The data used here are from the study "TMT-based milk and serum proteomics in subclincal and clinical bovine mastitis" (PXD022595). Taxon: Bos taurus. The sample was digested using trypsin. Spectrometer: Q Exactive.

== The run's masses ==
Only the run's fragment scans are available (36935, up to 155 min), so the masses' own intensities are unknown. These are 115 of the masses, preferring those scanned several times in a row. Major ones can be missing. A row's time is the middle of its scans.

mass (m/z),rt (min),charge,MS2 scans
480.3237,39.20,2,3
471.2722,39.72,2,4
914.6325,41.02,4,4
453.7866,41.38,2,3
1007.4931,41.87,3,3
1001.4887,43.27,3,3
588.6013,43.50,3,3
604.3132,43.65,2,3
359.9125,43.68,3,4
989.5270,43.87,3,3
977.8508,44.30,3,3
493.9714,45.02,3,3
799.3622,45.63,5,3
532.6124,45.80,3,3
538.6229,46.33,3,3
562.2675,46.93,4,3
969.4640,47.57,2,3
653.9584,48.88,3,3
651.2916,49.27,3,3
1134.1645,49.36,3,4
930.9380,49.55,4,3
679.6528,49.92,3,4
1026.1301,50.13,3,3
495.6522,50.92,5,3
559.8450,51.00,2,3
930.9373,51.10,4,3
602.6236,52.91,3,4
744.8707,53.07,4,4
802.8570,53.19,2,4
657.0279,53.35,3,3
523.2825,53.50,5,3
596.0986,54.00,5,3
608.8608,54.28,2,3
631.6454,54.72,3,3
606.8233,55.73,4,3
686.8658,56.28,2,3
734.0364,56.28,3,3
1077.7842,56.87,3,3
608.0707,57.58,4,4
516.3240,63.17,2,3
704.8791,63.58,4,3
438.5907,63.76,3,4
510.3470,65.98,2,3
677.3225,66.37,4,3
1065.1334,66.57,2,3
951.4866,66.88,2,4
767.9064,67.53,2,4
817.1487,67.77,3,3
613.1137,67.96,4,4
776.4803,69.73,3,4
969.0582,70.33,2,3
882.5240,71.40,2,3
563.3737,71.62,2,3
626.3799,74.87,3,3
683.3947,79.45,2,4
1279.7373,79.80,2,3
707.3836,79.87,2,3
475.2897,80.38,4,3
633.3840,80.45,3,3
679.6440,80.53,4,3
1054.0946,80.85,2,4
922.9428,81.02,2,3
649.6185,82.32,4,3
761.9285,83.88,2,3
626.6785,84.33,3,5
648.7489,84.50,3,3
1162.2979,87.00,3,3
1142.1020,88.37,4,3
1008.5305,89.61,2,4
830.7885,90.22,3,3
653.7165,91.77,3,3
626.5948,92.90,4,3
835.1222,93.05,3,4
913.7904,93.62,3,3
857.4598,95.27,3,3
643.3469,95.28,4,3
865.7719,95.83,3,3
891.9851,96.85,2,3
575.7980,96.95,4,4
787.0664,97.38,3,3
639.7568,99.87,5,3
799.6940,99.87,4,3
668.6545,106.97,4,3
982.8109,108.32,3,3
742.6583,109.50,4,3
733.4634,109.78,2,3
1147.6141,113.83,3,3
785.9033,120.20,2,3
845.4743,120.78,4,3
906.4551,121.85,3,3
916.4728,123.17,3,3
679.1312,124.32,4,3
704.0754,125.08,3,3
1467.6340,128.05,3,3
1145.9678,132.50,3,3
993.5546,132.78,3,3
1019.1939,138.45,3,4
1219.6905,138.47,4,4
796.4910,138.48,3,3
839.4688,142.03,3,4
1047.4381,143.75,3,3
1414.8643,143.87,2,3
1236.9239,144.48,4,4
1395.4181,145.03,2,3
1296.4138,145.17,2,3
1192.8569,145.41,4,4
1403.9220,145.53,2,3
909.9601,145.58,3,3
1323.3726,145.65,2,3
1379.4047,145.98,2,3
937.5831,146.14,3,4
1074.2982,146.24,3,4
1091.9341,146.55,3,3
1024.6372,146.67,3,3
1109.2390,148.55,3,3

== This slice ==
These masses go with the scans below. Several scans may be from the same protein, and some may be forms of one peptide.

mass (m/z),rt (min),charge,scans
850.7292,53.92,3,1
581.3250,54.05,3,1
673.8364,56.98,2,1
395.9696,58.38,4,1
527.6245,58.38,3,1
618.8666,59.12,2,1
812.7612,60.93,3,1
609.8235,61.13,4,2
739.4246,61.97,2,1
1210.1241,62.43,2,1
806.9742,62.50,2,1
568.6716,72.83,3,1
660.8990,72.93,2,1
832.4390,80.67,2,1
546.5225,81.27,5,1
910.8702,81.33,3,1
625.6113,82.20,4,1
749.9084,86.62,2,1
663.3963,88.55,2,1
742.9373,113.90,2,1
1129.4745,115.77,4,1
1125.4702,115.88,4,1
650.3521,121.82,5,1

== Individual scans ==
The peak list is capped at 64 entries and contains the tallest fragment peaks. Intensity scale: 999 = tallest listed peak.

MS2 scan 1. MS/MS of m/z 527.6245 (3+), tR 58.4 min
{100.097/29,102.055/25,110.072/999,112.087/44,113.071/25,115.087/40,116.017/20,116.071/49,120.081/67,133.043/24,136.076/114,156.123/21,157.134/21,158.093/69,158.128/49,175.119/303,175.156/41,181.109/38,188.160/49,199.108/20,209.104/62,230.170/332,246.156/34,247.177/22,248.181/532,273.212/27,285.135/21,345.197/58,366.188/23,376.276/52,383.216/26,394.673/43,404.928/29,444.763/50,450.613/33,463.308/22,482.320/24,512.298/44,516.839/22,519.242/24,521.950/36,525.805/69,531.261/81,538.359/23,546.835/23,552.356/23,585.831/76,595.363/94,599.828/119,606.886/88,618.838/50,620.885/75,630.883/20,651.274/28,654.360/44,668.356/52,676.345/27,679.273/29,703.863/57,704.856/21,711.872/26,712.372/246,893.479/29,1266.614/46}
Peak identities:
- 175.119: y1 +R
- 246.156: y2 +A
- 383.216: y3 +H
- 525.805: y6++ +K(tmt)YF
- 618.838: y8++ +AD
- 345.197: b1 +(tmt)-D
- 531.261: b3 +AD
- 444.763: b4++ +K(tmt)
- 599.828: b6++ +YF
- 668.356: b7++ +H
- 158.093: y1-NH3
- 366.188: y3-NH3
- 521.950: precursor-NH3+++
- 181.109: internal HA-CO
- 209.104: internal HA
- 285.135: internal FH
- 110.072: imm H
- 112.087: imm R-NH3
- 120.081: imm F
- 136.076: imm Y
- 230.170: tag ion
Sequence: (tmt)-DADK(tmt)YFHAR
Probability correct: 99%

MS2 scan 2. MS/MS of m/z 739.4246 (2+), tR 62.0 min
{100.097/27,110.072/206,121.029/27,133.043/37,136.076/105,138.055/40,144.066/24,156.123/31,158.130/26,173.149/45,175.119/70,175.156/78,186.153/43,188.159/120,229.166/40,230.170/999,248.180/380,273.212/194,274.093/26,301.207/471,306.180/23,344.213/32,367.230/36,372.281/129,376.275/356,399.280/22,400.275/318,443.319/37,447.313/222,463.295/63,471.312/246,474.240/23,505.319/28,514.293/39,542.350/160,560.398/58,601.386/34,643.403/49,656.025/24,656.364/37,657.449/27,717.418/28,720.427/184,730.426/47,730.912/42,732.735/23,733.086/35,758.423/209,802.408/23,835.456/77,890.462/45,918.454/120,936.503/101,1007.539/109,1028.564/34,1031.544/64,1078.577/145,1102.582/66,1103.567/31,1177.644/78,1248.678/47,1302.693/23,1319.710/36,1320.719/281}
Peak identities:
- 376.275: y1 +K(tmt)
- 447.313: y2 +A
- 560.398: y3 +I
- 720.427: y4 +C(cam)
- 835.456: y5 +D
- 936.503: y6 +T
- 1007.539: y7 +A
- 1078.577: y8 +A
- 1177.644: y9 +V
- 301.207: b1 +(tmt)-A
- 400.275: b2 +V
- 471.312: b3 +A
- 542.350: b4 +A
- 643.403: b5 +T
- 758.423: b6 +D
- 918.454: b7 +C(cam)
- 1031.544: b8 +I
- 1102.582: b9 +A
- 273.212: a1
- 372.281: a2
- 443.319: a3
- 890.462: a7
- 730.426: precursor-H2O++
- 730.912: precursor-NH3++
- 133.043: imm C(cam)
- 230.170: tag ion
Sequence: (tmt)-AVAATDC(cam)IAK(tmt)
Probability correct: 99%

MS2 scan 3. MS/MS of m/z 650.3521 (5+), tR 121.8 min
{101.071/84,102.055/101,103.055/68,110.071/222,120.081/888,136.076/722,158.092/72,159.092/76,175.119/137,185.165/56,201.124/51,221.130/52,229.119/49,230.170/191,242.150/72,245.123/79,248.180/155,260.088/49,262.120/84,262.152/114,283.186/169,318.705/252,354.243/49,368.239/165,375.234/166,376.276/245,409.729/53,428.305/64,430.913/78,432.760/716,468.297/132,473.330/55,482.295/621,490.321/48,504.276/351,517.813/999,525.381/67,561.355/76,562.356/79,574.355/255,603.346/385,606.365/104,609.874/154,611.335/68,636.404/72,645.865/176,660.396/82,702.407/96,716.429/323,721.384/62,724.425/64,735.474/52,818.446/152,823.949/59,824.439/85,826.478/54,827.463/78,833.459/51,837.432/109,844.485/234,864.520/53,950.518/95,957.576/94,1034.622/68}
Peak identities:
- 175.119: y1 +R
- 262.152: y2 +S
- 375.234: y3 +I
- 504.276: y4 +E
- 603.346: y5 +V
- 716.429: y6 +L
- 844.485: y7 +Q
- 957.576: y8 +L
- 428.305: b2 +(tmt)-VV
- 283.186: b3++ +H
- 636.404: b4 +A
- 318.705: b4++
- 735.474: b5 +V
- 368.239: b5++
- 864.520: b6 +E
- 432.760: b6++
- 482.295: b7++ +V
- 1034.622: b8 +A
- 517.813: b8++
- 574.355: b9++ +L
- 609.874: b10++ +A
- 660.396: b11++ +T
- 826.478: b14++ +FNA
- 158.092: y1-NH3
- 245.123: y2-NH3
- 827.463: y7-NH3
- 201.124: internal IS
- 229.119: internal VE
- 242.150: internal LQ
- 260.088: internal SN(deam)G
- 262.120: internal FN
- 101.071: imm Q
- 102.055: imm E
- 110.071: imm H
- 120.081: imm F
- 136.076: imm Y
- 230.170: tag ion
Sequence: (tmt)-VVHAVEVALATFNAESN(deam)GSYLQLVEISR picked at isotope +1
Probability correct: 50%
Also possible: (tmt)-VVHAVEVALATFN(deam)AESNGSYLQLVEISR picked at isotope +1 (prob. 20%); (tmt)-VVHAVEVALATFNAESNGSYLQLVEISR picked at isotope +2 (prob. 20%)
Deamidation and a 13C precursor both add about 1 Da.

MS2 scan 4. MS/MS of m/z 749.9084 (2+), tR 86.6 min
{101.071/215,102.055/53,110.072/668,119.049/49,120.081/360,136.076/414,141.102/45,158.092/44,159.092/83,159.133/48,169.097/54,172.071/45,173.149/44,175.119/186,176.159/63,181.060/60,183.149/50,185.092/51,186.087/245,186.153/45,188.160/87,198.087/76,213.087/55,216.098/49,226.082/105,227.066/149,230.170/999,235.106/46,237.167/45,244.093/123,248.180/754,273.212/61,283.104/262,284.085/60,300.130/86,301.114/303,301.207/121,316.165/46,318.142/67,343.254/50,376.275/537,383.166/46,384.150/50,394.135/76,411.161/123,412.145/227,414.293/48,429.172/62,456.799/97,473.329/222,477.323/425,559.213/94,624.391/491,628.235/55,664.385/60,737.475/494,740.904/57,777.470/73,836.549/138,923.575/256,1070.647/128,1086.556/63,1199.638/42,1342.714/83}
Peak identities:
- 376.275: y1 +K(tmt)
- 477.323: y2 +T
- 624.391: y3 +F
- 737.475: y4 +L
- 836.549: y5 +V
- 923.575: y6 +S
- 1070.647: y7 +F
- 244.093: b2 +QD
- 301.114: b3 +G
- 429.172: b4 +Q
- 226.082: b2-H2O
- 227.066: b2-NH3
- 283.104: b3-H2O
- 284.085: b3-NH3
- 411.161: b4-H2O
- 412.145: b4-NH3
- 559.213: b5-NH3
- 101.071: a1
- 216.098: a2
- 740.904: precursor-H2O++
- 158.092: internal GQ-CO
- 186.087: internal GQ
- 235.106: internal FS
- 120.081: imm F
- 230.170: tag ion
Sequence: QDGQFSVLFTK(tmt)
Probability correct: 99%

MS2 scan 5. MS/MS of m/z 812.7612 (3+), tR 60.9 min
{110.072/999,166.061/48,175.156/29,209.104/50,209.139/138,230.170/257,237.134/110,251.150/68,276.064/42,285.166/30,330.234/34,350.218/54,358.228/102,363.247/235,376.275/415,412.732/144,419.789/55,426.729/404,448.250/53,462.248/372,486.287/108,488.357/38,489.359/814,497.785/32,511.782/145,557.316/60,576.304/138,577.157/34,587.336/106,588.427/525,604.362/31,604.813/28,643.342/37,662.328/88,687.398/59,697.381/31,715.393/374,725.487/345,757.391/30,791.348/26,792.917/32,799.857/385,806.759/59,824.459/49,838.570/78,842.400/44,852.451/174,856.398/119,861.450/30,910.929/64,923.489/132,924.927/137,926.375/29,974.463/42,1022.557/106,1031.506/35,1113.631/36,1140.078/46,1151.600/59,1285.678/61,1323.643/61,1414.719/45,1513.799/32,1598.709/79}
Peak identities:
- 376.275: y1 +K(tmt)
- 489.359: y2 +L
- 588.427: y3 +V
- 725.487: y4 +H
- 363.247: y4++
- 838.570: y5 +I
- 419.789: y5++
- 1113.631: y7 +C(cam)D
- 557.316: y7++
- 1285.678: y9 +GD
- 643.342: y9++
- 1414.719: y10 +E
- 1513.799: y11 +V
- 757.391: y11++
- 792.917: y12++ +A
- 861.450: y13++ +H
- 358.228: b1 +(tmt)-Q
- 486.287: b2 +Q
- 587.336: b3 +T
- 715.393: b4 +Q
- 852.451: b5 +H
- 426.729: b5++
- 923.489: b6 +A
- 462.248: b6++
- 1022.557: b7 +V
- 511.782: b7++
- 1151.600: b8 +E
- 576.304: b8++
- 604.813: b9++ +G
- 1323.643: b10 +D
- 662.328: b10++
- 1598.709: b12 +C(cam)D
- 799.857: b12++
- 856.398: b13++ +I
- 924.927: b14++ +H
- 974.463: b15++ +V
- 1031.506: y16-NH3++
- 697.381: b4-H2O
- 791.348: b12-NH3++
- 330.234: a1
- 687.398: a4
- 824.459: a5
- 806.759: precursor-H2O+++
- 209.104: internal HA
- 209.139: internal HV-CO
- 237.134: internal HV
- 251.150: internal IH
- 276.064: internal DC(cam)
- 350.218: internal IHV
- 110.072: imm H
- 230.170: tag ion
Sequence: (tmt)-QQTQHAVEGDC(cam)DIHVLK(tmt)
Probability correct: 99%

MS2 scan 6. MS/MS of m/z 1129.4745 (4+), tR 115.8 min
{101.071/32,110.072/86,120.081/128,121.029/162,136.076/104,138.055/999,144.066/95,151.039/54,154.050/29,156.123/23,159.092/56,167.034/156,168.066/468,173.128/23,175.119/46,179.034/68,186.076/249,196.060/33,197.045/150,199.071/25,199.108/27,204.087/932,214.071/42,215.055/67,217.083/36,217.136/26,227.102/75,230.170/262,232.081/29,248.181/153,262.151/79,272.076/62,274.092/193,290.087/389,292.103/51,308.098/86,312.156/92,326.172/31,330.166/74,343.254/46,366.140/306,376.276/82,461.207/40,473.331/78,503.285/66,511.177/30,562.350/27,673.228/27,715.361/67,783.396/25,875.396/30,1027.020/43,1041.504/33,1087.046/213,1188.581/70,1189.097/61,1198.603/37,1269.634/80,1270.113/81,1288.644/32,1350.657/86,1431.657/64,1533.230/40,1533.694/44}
Peak identities:
- 175.119: y1 +R
- 262.151: y2 +S
- 343.254: b1 +(tmt)-L
- 503.285: b2 +C(cam)
- 715.361: b4 +PD
- 875.396: b5 +C(cam)
- 1198.603: b8 +PLL
- 138.055: HexNAc fragment oxonium
- 144.066: HexNAc fragment oxonium
- 168.066: HexNAc-2H2O oxonium
- 186.076: HexNAc-H2O oxonium
- 204.087: HexNAc oxonium
- 274.092: NeuAc-H2O oxonium
- 290.087: NeuGc-H2O oxonium
- 292.103: NeuAc oxonium
- 308.098: NeuGc oxonium
- 366.140: HexHexNAc oxonium
- 1087.046: Y1++
- 1188.581: Y2++
- 1431.657: Y5++
- 230.170: tag ion
Sequence: (tmt)-LC(cam)PDC(cam)PLLAPLN(HexNAc4Hex7NeuAc1NeuGc1)DSR
Probability correct: 90%

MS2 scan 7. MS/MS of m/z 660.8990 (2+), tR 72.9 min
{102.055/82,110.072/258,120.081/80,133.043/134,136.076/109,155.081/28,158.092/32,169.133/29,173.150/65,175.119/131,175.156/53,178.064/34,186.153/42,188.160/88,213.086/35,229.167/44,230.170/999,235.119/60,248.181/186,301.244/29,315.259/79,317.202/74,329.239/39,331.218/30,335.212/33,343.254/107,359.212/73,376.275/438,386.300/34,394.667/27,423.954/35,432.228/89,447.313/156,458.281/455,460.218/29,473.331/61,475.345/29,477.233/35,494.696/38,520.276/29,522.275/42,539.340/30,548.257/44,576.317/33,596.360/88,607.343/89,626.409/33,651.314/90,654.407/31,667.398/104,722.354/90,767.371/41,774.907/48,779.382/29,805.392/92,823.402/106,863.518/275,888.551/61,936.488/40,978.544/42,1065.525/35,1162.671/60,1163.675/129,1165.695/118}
Peak identities:
- 376.275: y1 +K(tmt)
- 539.340: y2 +Y
- 596.360: y3 +G
- 667.398: y4 +A
- 863.518: y6 +PV
- 978.544: y7 +D
- 343.254: b1 +(tmt)-L
- 458.281: b2 +D
- 654.407: b4 +PV
- 315.259: a1
- 626.409: a4
- 136.076: imm Y
- 230.170: tag ion
Sequence: (tmt)-LDPVAGYK(tmt)
Probability correct: 99%

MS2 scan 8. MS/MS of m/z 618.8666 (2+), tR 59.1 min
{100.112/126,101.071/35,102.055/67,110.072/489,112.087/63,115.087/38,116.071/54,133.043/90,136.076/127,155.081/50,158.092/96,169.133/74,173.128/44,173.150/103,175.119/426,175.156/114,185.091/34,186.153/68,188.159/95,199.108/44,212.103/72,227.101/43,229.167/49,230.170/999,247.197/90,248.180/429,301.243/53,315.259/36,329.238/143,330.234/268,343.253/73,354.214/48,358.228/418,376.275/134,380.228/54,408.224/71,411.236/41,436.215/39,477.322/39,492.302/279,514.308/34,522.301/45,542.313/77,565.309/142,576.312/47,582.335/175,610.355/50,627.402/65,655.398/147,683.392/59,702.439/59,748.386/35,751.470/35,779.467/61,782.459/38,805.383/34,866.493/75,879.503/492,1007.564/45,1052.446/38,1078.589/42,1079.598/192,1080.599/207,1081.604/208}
Peak identities:
- 175.119: y1 +R
- 582.335: y6
- 782.459: y8 +SI
- 879.503: y9 +P
- 358.228: b1 +(tmt)-Q
- 542.313: b3 +PS
- 655.398: b4 +I
- 866.493: b7 +PGG
- 158.092: y1-NH3
- 354.214: y3-NH3
- 411.236: y4-NH3
- 565.309: y6-NH3
- 330.234: a1
- 627.402: a4
- 610.355: precursor-NH3++
- 212.103: internal PGG
- 408.224: internal PGGPV
- 101.071: imm Q
- 112.087: imm R-NH3
- 230.170: tag ion
Sequence: (tmt)-QPSIPGGPVR
Probability correct: 99%

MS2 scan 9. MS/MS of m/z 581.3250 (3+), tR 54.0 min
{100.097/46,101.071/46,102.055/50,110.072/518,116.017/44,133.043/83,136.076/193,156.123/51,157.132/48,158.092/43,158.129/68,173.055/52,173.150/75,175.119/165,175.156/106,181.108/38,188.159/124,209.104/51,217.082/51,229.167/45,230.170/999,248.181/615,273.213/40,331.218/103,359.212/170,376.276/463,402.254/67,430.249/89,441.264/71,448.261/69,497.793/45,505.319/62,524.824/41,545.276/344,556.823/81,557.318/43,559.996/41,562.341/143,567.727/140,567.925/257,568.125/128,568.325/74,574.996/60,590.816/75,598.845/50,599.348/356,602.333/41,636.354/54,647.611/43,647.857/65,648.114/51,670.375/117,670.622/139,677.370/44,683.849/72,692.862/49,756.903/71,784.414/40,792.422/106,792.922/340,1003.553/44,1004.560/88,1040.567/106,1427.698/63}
Peak identities:
- 376.276: y1 +K(tmt)
- 562.341: y3 +AD
- 677.370: y4 +D
- 599.348: y6++ +YK(tmt)
- 359.212: b1 +(tmt)-E
- 430.249: b2 +A
- 545.276: b3 +N(deam)
- 590.816: b6++ +YK(tmt)D
- 683.849: b8++ +AD
- 647.857: y7-H2O++
- 331.218: a1
- 402.254: a2
- 636.354: internal N(deam)YK(tmt)
- 102.055: imm E
- 136.076: imm Y
- 230.170: tag ion
Sequence: (tmt)-EAN(deam)YK(tmt)DADK(tmt)
Probability correct: 99%

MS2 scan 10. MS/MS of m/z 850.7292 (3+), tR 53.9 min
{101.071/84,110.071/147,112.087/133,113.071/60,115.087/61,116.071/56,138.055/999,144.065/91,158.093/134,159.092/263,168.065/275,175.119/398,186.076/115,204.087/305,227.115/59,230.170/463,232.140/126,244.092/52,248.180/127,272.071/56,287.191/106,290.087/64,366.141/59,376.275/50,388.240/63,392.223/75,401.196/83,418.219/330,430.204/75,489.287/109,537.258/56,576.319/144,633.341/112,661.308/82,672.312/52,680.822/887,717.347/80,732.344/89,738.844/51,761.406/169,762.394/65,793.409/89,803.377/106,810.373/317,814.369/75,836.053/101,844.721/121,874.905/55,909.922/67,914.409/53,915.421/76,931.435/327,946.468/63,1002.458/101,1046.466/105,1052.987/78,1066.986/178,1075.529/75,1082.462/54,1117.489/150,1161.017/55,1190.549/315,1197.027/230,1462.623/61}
Peak identities:
- 175.119: y1 +R
- 232.140: y2 +G
- 418.219: y3 +W
- 661.308: y5 +NE
- 732.344: y6 +A
- 803.377: y7 +A
- 931.435: y8 +Q
- 1046.466: y9 +D
- 1117.489: y10 +A
- 680.822: y12++ +SR
- 287.191: b1 +(tmt)-G
- 388.240: b2 +T
- 489.287: b3 +T
- 576.319: b4 +S
- 633.341: b5 +G
- 761.406: b6 +Q
- 946.468: b8 +GQ
- 1075.529: b9 +E
- 1190.549: b10 +D
- 717.347: b12++ +SR
- 810.373: b14++ +AD
- 909.922: b16++ +QA
- 1002.458: b18++ +AN
- 1066.986: b19++ +E
- 158.093: y1-NH3
- 401.196: y3-NH3
- 914.409: y8-NH3
- 672.312: y12-NH3++
- 844.721: precursor-H2O+++
- 244.092: internal DQ
- 430.204: internal DSRA
- 101.071: imm Q
- 112.087: imm R-NH3
- 159.092: imm W
- 230.170: tag ion
Sequence: (tmt)-GTTSGQGQEDSRADQAANEWGR
Probability correct: 99%

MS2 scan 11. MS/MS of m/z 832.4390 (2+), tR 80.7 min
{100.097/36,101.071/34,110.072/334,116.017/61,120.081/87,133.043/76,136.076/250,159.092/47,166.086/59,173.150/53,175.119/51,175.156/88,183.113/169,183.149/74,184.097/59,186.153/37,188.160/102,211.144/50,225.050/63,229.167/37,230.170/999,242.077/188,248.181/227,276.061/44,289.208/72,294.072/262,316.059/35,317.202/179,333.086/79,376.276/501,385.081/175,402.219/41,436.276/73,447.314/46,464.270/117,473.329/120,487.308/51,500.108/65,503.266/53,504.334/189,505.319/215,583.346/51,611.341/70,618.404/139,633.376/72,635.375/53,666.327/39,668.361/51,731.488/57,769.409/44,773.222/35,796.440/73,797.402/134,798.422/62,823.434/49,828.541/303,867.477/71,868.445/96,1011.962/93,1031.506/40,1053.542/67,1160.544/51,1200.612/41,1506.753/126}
Peak identities:
- 376.276: y1 +K(tmt)
- 447.314: y2 +A
- 504.334: y3 +G
- 633.376: y4 +E
- 796.440: y5 +Y
- 867.477: y6 +A
- 1053.542: y8 +GE
- 1200.612: y9 +F
- 317.202: b1 +(tmt)-S
- 464.270: b2 +F
- 611.341: b3 +F
- 668.361: b4 +G
- 797.402: b5 +E
- 868.445: b6 +A
- 1031.506: b7 +Y
- 1160.544: b8 +E
- 487.308: y3-NH3
- 289.208: a1
- 436.276: a2
- 583.346: a3
- 769.409: a5
- 823.434: precursor-H2O++
- 120.081: imm F
- 136.076: imm Y
- 230.170: tag ion
Sequence: (tmt)-SFFGEAYEGAK(tmt)
Probability correct: 99%

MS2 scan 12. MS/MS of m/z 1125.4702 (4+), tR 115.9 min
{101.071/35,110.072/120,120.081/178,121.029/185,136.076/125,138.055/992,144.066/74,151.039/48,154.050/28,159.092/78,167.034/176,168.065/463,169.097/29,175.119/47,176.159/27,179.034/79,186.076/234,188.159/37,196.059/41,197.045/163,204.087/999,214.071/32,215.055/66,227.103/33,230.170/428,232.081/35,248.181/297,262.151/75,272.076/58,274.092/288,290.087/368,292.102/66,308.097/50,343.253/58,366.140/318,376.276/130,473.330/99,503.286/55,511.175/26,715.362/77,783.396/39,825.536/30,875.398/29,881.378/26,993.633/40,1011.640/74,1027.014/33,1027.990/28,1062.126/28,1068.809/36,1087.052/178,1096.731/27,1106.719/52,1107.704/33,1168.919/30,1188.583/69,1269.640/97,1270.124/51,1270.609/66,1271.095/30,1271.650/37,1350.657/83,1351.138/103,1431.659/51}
Peak identities:
- 175.119: y1 +R
- 262.151: y2 +S
- 343.253: b1 +(tmt)-L
- 503.286: b2 +C(cam)
- 715.362: b4 +PD
- 875.398: b5 +C(cam)
- 1269.640: b9
- 138.055: HexNAc fragment oxonium
- 144.066: HexNAc fragment oxonium
- 168.065: HexNAc-2H2O oxonium
- 186.076: HexNAc-H2O oxonium
- 204.087: HexNAc oxonium
- 274.092: NeuAc-H2O oxonium
- 290.087: NeuGc-H2O oxonium
- 292.102: NeuAc oxonium
- 308.097: NeuGc oxonium
- 366.140: HexHexNAc oxonium
- 1087.052: Y1++
- 1188.583: Y2++
- 1350.657: Y4++
- 1431.659: Y5++
- 169.097: internal AP
- 230.170: tag ion
Sequence: (tmt)-LC(cam)PDC(cam)PLLAPLN(HexNAc4Hex5NeuAc1NeuGc2)DSR picked at isotope +1
Probability correct: 90%

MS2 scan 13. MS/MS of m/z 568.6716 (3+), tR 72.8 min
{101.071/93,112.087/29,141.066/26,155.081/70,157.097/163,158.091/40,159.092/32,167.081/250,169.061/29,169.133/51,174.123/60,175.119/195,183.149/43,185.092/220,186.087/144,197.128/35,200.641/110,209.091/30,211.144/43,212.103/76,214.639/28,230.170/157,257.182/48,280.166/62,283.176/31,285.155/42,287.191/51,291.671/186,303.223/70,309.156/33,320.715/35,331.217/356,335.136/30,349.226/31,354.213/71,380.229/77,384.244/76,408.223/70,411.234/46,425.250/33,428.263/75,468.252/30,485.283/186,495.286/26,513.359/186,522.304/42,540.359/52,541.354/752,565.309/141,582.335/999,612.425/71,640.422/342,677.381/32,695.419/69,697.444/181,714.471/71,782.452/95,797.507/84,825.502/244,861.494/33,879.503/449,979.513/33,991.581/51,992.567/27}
Relative to scan 8, the neutral mass is about 467.27 Da heavier. The peaks in common include scan 8's y1, y6, y8 and y9. Shifted by that mass: that scan's b1 to 825.502 (b6 here).
Peak identities:
- 175.119: y1 +R
- 485.283: y5
- 582.335: y6 +P
- 291.671: y6++
- 695.419: y7 +I
- 782.452: y8 +S
- 879.503: y9 +P
- 331.217: b1 +(tmt)-T
- 541.354: b3 +PI
- 640.422: b4 +V
- 697.444: b5 +G
- 825.502: b6 +Q
- 158.091: y1-NH3
- 354.213: y3-NH3
- 411.234: y4-NH3
- 468.252: y5-NH3
- 565.309: y6-NH3
- 861.494: y9-H2O
- 991.581: b8-H2O
- 992.567: b8-NH3
- 303.223: a1
- 513.359: a3
- 612.425: a4
- 797.507: a6
- 155.081: internal PG
- 157.097: internal VG
- 167.081: internal PS-H2O
- 169.133: internal PV-CO
- 183.149: internal PI-CO
- 185.092: internal PS
- 186.087: internal GQ
- 197.128: internal PV
- 211.144: internal PI
- 212.103: internal PGG
- 285.155: internal VGQ
- 309.156: internal PGGP
- 408.223: internal PGGPV
- 101.071: imm Q
- 112.087: imm R-NH3
- 230.170: tag ion
Sequence: (tmt)-TPIVGQPSIPGGPVR
Probability correct: 99%

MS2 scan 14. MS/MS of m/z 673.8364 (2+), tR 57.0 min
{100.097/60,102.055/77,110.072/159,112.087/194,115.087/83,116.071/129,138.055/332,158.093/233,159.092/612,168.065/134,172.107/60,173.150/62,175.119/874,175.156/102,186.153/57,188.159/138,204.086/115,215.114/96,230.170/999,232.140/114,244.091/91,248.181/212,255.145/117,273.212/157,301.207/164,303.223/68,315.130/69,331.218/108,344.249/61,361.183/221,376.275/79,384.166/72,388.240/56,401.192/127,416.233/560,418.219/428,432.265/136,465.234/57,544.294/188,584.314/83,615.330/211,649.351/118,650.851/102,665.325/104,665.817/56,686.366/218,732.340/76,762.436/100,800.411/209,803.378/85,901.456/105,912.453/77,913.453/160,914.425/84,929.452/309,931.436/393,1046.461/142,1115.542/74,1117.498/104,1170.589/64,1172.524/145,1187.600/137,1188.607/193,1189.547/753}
Relative to scan 10, the neutral mass is about 1203.51 Da lighter. Shared peaks include scan 10's y1, y2, y3, y6, y7, y8 and y9.
Peak identities:
- 175.119: y1 +R
- 232.140: y2 +G
- 418.219: y3 +W
- 732.340: y6 +ANE
- 803.378: y7 +A
- 931.436: y8 +Q
- 1046.461: y9 +D
- 301.207: b1 +(tmt)-A
- 416.233: b2 +D
- 544.294: b3 +Q
- 615.330: b4 +A
- 686.366: b5 +A
- 800.411: b6 +N
- 929.452: b7 +E
- 158.093: y1-NH3
- 215.114: y2-NH3
- 401.192: y3-NH3
- 273.212: a1
- 388.240: a2
- 901.456: a7
- 665.325: precursor-NH3++
- 244.091: internal DQ
- 315.130: internal DQA
- 102.055: imm E
- 112.087: imm R-NH3
- 159.092: imm W
- 230.170: tag ion
Sequence: (tmt)-ADQAANEWGR
Probability correct: 99%

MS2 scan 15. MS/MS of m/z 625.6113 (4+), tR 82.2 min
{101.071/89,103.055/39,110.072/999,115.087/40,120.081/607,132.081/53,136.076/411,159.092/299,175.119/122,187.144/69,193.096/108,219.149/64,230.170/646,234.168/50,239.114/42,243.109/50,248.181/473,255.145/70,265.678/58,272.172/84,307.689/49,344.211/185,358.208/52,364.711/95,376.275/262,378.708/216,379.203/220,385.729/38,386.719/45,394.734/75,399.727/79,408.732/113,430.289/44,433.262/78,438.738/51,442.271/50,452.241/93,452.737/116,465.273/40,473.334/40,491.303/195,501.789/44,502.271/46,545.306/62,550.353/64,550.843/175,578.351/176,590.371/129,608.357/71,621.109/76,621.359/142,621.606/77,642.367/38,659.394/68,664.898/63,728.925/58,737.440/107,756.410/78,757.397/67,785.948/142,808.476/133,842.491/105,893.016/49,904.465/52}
Peak identities:
- 175.119: y1 +R
- 272.172: y2 +P
- 550.843: y7++
- 608.357: y8++ +D
- 664.898: y9++ +I
- 728.925: y10++ +Q
- 785.948: y11++ +N
- 842.491: y12++ +L
- 893.016: y13++ +T
- 578.351: b3 +GYK(tmt)
- 358.208: b4++ +H
- 408.732: b5++ +T
- 465.273: b6++ +L
- 255.145: y2-NH3
- 399.727: b5-H2O++
- 193.096: a2
- 550.353: a3
- 621.109: precursor-H2O++++
- 621.359: precursor-NH3++++
- 239.114: internal HT
- 243.109: internal NQ
- 659.394: internal DSVK(tmt)
- 101.071: imm Q
- 110.072: imm H
- 136.076: imm Y
- 159.092: imm W
- 230.170: tag ion
- 621.606: precursor-NH3++++ 13C
Sequence: GYK(tmt)HTLNQIDSVK(tmt)VWPR
Probability correct: 99%

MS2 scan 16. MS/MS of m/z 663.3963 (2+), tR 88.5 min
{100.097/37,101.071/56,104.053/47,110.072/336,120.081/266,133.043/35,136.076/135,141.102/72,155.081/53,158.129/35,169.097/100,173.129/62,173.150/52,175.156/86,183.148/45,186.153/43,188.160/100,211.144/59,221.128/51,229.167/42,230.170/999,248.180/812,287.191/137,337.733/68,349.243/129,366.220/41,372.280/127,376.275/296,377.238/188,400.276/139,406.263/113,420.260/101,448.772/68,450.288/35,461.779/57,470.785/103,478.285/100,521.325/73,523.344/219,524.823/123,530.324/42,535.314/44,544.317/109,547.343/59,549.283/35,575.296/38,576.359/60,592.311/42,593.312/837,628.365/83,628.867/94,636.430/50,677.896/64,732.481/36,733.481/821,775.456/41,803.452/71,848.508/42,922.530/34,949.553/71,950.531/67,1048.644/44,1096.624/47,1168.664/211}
Peak identities:
- 376.275: y1 +K(tmt)
- 523.344: y2 +F
- 636.430: y3 +L
- 733.481: y4 +P
- 848.508: y5 +D
- 949.553: y6 +T
- 377.238: b1 +(tmt)-F
- 478.285: b2 +T
- 593.312: b3 +D
- 803.452: b5 +PL
- 575.296: b3-H2O
- 349.243: a1
- 450.288: a2
- 775.456: a5
- 120.081: imm F
- 230.170: tag ion
Sequence: (tmt)-FTDPLFK(tmt)
Probability correct: 99%

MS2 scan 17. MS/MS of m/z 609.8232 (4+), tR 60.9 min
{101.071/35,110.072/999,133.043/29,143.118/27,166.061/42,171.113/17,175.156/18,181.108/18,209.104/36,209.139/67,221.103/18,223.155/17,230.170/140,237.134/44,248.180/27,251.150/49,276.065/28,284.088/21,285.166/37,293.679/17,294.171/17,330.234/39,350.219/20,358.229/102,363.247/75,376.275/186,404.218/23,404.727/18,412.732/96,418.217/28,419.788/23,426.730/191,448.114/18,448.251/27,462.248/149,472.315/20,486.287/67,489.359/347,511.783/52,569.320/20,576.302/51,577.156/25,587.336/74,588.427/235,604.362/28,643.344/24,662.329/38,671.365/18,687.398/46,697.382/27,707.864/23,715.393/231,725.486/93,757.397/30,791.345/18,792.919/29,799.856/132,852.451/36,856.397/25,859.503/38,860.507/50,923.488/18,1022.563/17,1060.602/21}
Same neutral mass as scan 5, in a different charge state and at about the same time. Shared peaks include scan 5's y2, y3, y4, y4++, y5++, y9++, y11++ and y12++.
Peak identities:
- 376.275: y1 +K(tmt)
- 489.359: y2 +L
- 588.427: y3 +V
- 725.486: y4 +H
- 363.247: y4++
- 419.788: y5++ +I
- 643.344: y9++
- 707.864: y10++ +E
- 757.397: y11++ +V
- 792.919: y12++ +A
- 358.229: b1 +(tmt)-Q
- 486.287: b2 +Q
- 587.336: b3 +T
- 715.393: b4 +Q
- 852.451: b5 +H
- 426.730: b5++
- 923.488: b6 +A
- 462.248: b6++
- 1022.563: b7 +V
- 511.783: b7++
- 576.302: b8++ +E
- 662.329: b10++ +GD
- 799.856: b12++ +C(cam)D
- 856.397: b13++ +I
- 569.320: b3-H2O
- 697.382: b4-H2O
- 418.217: b5-NH3++
- 791.345: b12-NH3++
- 330.234: a1
- 687.398: a4
- 143.118: internal AV-CO
- 171.113: internal AV
- 181.108: internal HA-CO
- 209.104: internal HA
- 209.139: internal HV-CO
- 223.155: internal IH-CO
- 237.134: internal HV
- 251.150: internal IH
- 276.065: internal DC(cam)
- 350.219: internal IHV
- 448.114: internal GDC(cam)D
- 101.071: imm Q
- 110.072: imm H
- 133.043: imm C(cam)
- 230.170: tag ion
Sequence: (tmt)-QQTQHAVEGDC(cam)DIHVLK(tmt)
Probability correct: 99%

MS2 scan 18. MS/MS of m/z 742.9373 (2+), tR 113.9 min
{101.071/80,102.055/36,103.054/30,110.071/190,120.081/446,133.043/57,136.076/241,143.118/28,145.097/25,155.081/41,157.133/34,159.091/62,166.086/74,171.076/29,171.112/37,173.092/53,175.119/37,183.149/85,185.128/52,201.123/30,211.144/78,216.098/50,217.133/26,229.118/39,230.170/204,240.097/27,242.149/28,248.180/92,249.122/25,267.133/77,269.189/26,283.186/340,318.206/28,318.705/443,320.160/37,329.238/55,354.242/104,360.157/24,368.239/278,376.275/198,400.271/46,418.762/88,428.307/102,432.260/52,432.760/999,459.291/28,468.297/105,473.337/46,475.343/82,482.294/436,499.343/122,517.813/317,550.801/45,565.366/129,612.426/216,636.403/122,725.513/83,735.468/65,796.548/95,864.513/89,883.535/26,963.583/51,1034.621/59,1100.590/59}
Peak identities:
- 166.086: y1 +F
- 267.133: y2 +T
- 329.238: b1 +(tmt)-V
- 428.307: b2 +V
- 565.366: b3 +H
- 636.403: b4 +A
- 735.468: b5 +V
- 864.513: b6 +E
- 432.760: b6++
- 963.583: b7 +V
- 482.294: b7++
- 1034.621: b8 +A
- 517.813: b8++
- 249.122: y2-H2O
- 320.160: y3-H2O
- 143.118: internal AV-CO
- 145.097: internal AT-CO
- 155.081: internal AT-H2O
- 157.133: internal AL-CO
- 171.112: internal AV
- 173.092: internal AT
- 185.128: internal AL
- 201.123: internal VE-CO
- 229.118: internal VE
- 102.055: imm E
- 110.071: imm H
- 120.081: imm F
- 230.170: tag ion
Sequence: (tmt)-VVHAVEVALATF
Probability correct: 99%

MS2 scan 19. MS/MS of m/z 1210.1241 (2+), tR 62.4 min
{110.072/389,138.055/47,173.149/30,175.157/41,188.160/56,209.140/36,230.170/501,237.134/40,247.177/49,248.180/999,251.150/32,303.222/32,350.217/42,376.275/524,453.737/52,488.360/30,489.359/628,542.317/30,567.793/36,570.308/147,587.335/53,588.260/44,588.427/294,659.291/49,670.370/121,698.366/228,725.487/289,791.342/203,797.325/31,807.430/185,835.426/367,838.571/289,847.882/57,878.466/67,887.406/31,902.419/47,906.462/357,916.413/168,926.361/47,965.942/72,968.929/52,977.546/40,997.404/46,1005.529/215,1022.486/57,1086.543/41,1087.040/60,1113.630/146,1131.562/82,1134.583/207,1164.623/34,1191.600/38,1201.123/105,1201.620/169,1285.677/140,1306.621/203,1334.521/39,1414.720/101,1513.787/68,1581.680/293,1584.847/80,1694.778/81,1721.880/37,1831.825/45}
Compared with scan 5, this peptide measures about 17.03 Da lighter. Shared peaks include that scan's y2, y3, y4, y5, y7, y9, y10 and y11. Moved by the same mass: that scan's b4 to 698.366, b5 to 835.426, b6 to 906.462, b7 to 1005.529, b8 to 1134.583.
Peak identities:
- 376.275: y1 +K(tmt)
- 489.359: y2 +L
- 588.427: y3 +V
- 725.487: y4 +H
- 838.571: y5 +I
- 1113.630: y7 +C(cam)D
- 1285.677: y9 +GD
- 1414.720: y10 +E
- 1513.787: y11 +V
- 1721.880: y13 +HA
- 587.335: b3 +(tmt)-QQT
- 698.366: b4 +Q(-nh3)
- 835.426: b5 +H
- 906.462: b6 +A
- 1005.529: b7 +V
- 1134.583: b8 +E
- 567.793: b8++
- 1191.600: b9 +G
- 1306.621: b10 +D
- 1581.680: b12 +C(cam)D
- 791.342: b12++
- 847.882: b13++ +I
- 1831.825: b14 +H
- 916.413: b14++
- 965.942: b15++ +V
- 1022.486: b16++ +L
- 570.308: b3-NH3
- 670.370: a4
- 807.430: a5
- 878.466: a6
- 1201.123: precursor-H2O++
- 1201.620: precursor-NH3++
- 209.140: internal HV-CO
- 237.134: internal HV
- 251.150: internal IH
- 350.217: internal IHV
- 110.072: imm H
- 230.170: tag ion
Sequence: (tmt)-QQTQ(-nh3)HAVEGDC(cam)DIHVLK(tmt)
Probability correct: 55%
Also possible: (tmt)-Q(-nh3)QTQHAVEGDC(cam)DIHVLK(tmt) (prob. 10%); (tmt)-QQ(-nh3)TQHAVEGDC(cam)DIHVLK(tmt) (prob. 10%); anything else (prob. 25%)
Too few site-determining ions to place the modification firmly.

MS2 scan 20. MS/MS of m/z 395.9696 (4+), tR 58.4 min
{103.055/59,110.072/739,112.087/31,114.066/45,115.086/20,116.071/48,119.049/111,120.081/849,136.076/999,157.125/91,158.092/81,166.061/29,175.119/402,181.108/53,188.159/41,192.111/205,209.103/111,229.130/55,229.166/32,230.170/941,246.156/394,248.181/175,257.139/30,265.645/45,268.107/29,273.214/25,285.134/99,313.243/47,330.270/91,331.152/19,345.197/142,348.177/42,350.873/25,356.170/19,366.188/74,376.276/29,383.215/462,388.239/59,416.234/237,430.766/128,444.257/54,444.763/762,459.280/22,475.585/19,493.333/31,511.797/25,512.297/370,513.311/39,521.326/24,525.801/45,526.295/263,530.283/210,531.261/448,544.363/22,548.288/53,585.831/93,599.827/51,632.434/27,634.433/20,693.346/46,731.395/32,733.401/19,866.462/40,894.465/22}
Same neutral mass as scan 1, in a different charge state and at about the same time. The peaks in common include that scan's b1, b3, b4++, b6++, y1, y2, y3 and y6++.
Peak identities:
- 175.119: y1 +R
- 246.156: y2 +A
- 383.215: y3 +H
- 192.111: y3++
- 530.283: y4 +F
- 265.645: y4++
- 693.346: y5 +Y
- 525.801: y6++ +K(tmt)
- 350.873: y6+++
- 345.197: b1 +(tmt)-D
- 416.234: b2 +A
- 531.261: b3 +D
- 444.763: b4++ +K(tmt)
- 526.295: b5++ +Y
- 599.827: b6++ +F
- 158.092: y1-NH3
- 229.130: y2-NH3
- 366.188: y3-NH3
- 388.239: a2
- 181.108: internal HA-CO
- 209.103: internal HA
- 257.139: internal FH-CO
- 285.134: internal FH
- 356.170: internal FHA
- 493.333: internal K(tmt)Y-CO
- 521.326: internal K(tmt)Y
- 110.072: imm H
- 112.087: imm R-NH3
- 120.081: imm F
- 136.076: imm Y
- 230.170: tag ion
Sequence: (tmt)-DADK(tmt)YFHAR
Probability correct: 99%

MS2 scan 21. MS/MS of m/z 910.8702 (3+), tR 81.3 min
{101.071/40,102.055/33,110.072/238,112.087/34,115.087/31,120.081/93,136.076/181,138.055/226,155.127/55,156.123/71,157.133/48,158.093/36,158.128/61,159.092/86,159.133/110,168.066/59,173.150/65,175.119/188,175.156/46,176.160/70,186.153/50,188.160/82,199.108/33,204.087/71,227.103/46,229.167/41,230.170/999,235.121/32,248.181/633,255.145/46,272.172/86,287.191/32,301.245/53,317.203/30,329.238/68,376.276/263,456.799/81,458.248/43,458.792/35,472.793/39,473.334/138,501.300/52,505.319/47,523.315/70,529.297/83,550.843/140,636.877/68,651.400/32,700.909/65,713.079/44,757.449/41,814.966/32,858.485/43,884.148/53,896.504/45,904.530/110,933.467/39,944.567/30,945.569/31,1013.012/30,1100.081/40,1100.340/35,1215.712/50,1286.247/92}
Peak identities:
- 175.119: y1 +R
- 272.172: y2 +P
- 458.248: y3 +W
- 550.843: y7++
- 1215.712: y8 +D
- 287.191: b1 +(tmt)-G
- 944.567: b4 +YK(tmt)H
- 472.793: b4++
- 523.315: b5++ +T
- 636.877: b7++ +LN
- 700.909: b8++ +Q
- 757.449: b9++ +I
- 814.966: b10++ +D
- 858.485: b11++ +S
- 158.093: y1-NH3
- 255.145: y2-NH3
- 904.530: precursor-NH3+++
- 101.071: imm Q
- 110.072: imm H
- 112.087: imm R-NH3
- 136.076: imm Y
- 159.092: imm W
- 230.170: tag ion
- 945.569: b4 13C
Sequence: (tmt)-GYK(tmt)HTLNQIDSVK(tmt)VWPR picked at isotope +2
Probability correct: 99%

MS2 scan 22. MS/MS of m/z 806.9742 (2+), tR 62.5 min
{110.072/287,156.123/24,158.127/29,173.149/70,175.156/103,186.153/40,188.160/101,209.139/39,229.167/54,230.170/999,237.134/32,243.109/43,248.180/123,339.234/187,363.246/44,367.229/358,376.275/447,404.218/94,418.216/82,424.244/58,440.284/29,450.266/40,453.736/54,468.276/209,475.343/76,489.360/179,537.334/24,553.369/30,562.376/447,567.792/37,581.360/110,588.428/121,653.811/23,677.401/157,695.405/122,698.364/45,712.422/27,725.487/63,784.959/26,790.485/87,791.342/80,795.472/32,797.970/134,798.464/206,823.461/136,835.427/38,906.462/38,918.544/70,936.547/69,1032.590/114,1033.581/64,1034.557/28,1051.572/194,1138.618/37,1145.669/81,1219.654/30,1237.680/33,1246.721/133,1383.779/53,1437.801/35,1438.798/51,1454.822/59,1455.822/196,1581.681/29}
Peak identities:
- 376.275: y1 +K(tmt)
- 475.343: y2 +V
- 562.376: y3 +S
- 677.401: y4 +D
- 790.485: y5 +I
- 918.544: y6 +Q
- 1032.590: y7 +N
- 1145.669: y8 +L
- 1246.721: y9 +T
- 367.229: b1 +(tmt)-H
- 468.276: b2 +T
- 581.360: b3 +L
- 695.405: b4 +N
- 823.461: b5 +Q
- 936.547: b6 +I
- 1051.572: b7 +D
- 1237.680: b9 +SV
- 450.266: b2-H2O
- 1219.654: b9-H2O
- 339.234: a1
- 440.284: a2
- 553.369: a3
- 795.472: a5
- 797.970: precursor-H2O++
- 798.464: precursor-NH3++
- 243.109: internal NQ
- 110.072: imm H
- 230.170: tag ion
Sequence: (tmt)-HTLNQIDSVK(tmt)
Probability correct: 99%

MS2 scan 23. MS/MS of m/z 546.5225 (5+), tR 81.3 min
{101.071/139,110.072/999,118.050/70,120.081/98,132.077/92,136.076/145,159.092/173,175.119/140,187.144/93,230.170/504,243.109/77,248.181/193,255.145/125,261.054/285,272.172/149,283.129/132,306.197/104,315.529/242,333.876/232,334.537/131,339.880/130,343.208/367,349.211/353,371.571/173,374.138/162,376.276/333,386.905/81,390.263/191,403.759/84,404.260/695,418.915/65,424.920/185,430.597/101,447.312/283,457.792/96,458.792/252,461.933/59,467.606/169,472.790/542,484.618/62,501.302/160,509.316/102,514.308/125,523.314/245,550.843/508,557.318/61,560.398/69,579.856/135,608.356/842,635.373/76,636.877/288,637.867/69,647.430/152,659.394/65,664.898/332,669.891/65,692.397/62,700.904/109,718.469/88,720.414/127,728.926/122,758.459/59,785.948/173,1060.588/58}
Compared with scan 15, this peptide measures about 229.16 Da heavier. The peaks in common include that scan's y1, y2, y7++, y8++, y9++, y10++ and y11++. Moved by the same mass, divided by the ion's charge: that scan's b4++ to 472.790, b5++ to 523.314, b6++ to 579.856.
Peak identities:
- 175.119: y1 +R
- 272.172: y2 +P
- 557.318: y4 +VW
- 457.792: y5++ +K(tmt)
- 550.843: y7++ +SV
- 608.356: y8++ +D
- 664.898: y9++ +I
- 728.926: y10++ +Q
- 785.948: y11++ +N
- 404.260: b3++ +(tmt)-GYK(tmt)
- 472.790: b4++ +H
- 315.529: b4+++
- 523.314: b5++ +T
- 349.211: b5+++
- 579.856: b6++ +L
- 386.905: b6+++
- 636.877: b7++ +N
- 424.920: b7+++
- 700.904: b8++ +Q
- 467.606: b8+++
- 255.145: y2-NH3
- 720.414: y10-NH3++
- 514.308: b5-H2O++
- 692.397: b8-NH3++
- 243.109: internal NQ
- 659.394: internal DSVK(tmt)
- 101.071: imm Q
- 110.072: imm H
- 136.076: imm Y
- 159.092: imm W
- 230.170: tag ion
Sequence: (tmt)-GYK(tmt)HTLNQIDSVK(tmt)VWPR
Probability correct: 99%

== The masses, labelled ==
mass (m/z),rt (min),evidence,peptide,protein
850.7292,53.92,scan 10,(tmt)-GTTSGQGQEDSRADQAANEWGR,SAA1
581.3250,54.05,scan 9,(tmt)-EAN(deam)YK(tmt)DADK(tmt),a variant or close relative of SAA1
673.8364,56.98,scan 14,(tmt)-ADQAANEWGR,SAA1
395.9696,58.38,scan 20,(tmt)-DADK(tmt)YFHAR,a variant or close relative of SAA1
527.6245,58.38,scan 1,(tmt)-DADK(tmt)YFHAR,a variant or close relative of SAA1
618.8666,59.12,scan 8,(tmt)-QPSIPGGPVR,AHSG
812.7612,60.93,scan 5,(tmt)-QQTQHAVEGDC(cam)DIHVLK(tmt),AHSG
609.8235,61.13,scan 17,(tmt)-QQTQHAVEGDC(cam)DIHVLK(tmt),AHSG
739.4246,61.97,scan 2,(tmt)-AVAATDC(cam)IAK(tmt),AHSG
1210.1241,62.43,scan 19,(tmt)-QQTQ(-nh3)HAVEGDC(cam)DIHVLK(tmt) (uncertain),"AHSG, if the peptide is right"
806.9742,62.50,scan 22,(tmt)-HTLNQIDSVK(tmt),AHSG
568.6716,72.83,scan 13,(tmt)-TPIVGQPSIPGGPVR,AHSG
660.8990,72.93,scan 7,(tmt)-LDPVAGYK(tmt),AHSG
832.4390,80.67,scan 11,(tmt)-SFFGEAYEGAK(tmt),SAA1
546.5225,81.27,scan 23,(tmt)-GYK(tmt)HTLNQIDSVK(tmt)VWPR,AHSG
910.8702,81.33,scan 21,(tmt)-GYK(tmt)HTLNQIDSVK(tmt)VWPR picked at isotope +2,AHSG
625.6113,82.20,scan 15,GYK(tmt)HTLNQIDSVK(tmt)VWPR,AHSG
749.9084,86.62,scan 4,QDGQFSVLFTK(tmt),AHSG
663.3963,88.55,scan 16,(tmt)-FTDPLFK(tmt),SAA1
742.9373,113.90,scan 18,(tmt)-VVHAVEVALATF,AHSG
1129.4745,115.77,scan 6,(tmt)-LC(cam)PDC(cam)PLLAPLN(HexNAc4Hex7NeuAc1NeuGc1)DSR,AHSG
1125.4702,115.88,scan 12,(tmt)-LC(cam)PDC(cam)PLLAPLN(HexNAc4Hex5NeuAc1NeuGc2)DSR picked at isotope +1,AHSG
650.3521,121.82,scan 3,(tmt)-VVHAVEVALATFNAESN(deam)GSYLQLVEISR picked at isotope +1 (uncertain),AHSG

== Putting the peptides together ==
- Scans 1, 9, 10, 11, 14, 16 and 20: 6 peptides of Serum amyloid A protein (SAA1, P35541) or of its close relatives.
- Scans 2, 3, 4, 5, 6, 7, 8, 12, 13, 15, 17, 18, 21, 22 and 23: 11 peptides of Alpha-2-HS-glycoprotein (AHSG, P12763). These scans cover residues 21-28, 55-71, 104-131, 145-187, 202-211 and 334-348 of its 359 residues. Scan 19 may belong here too.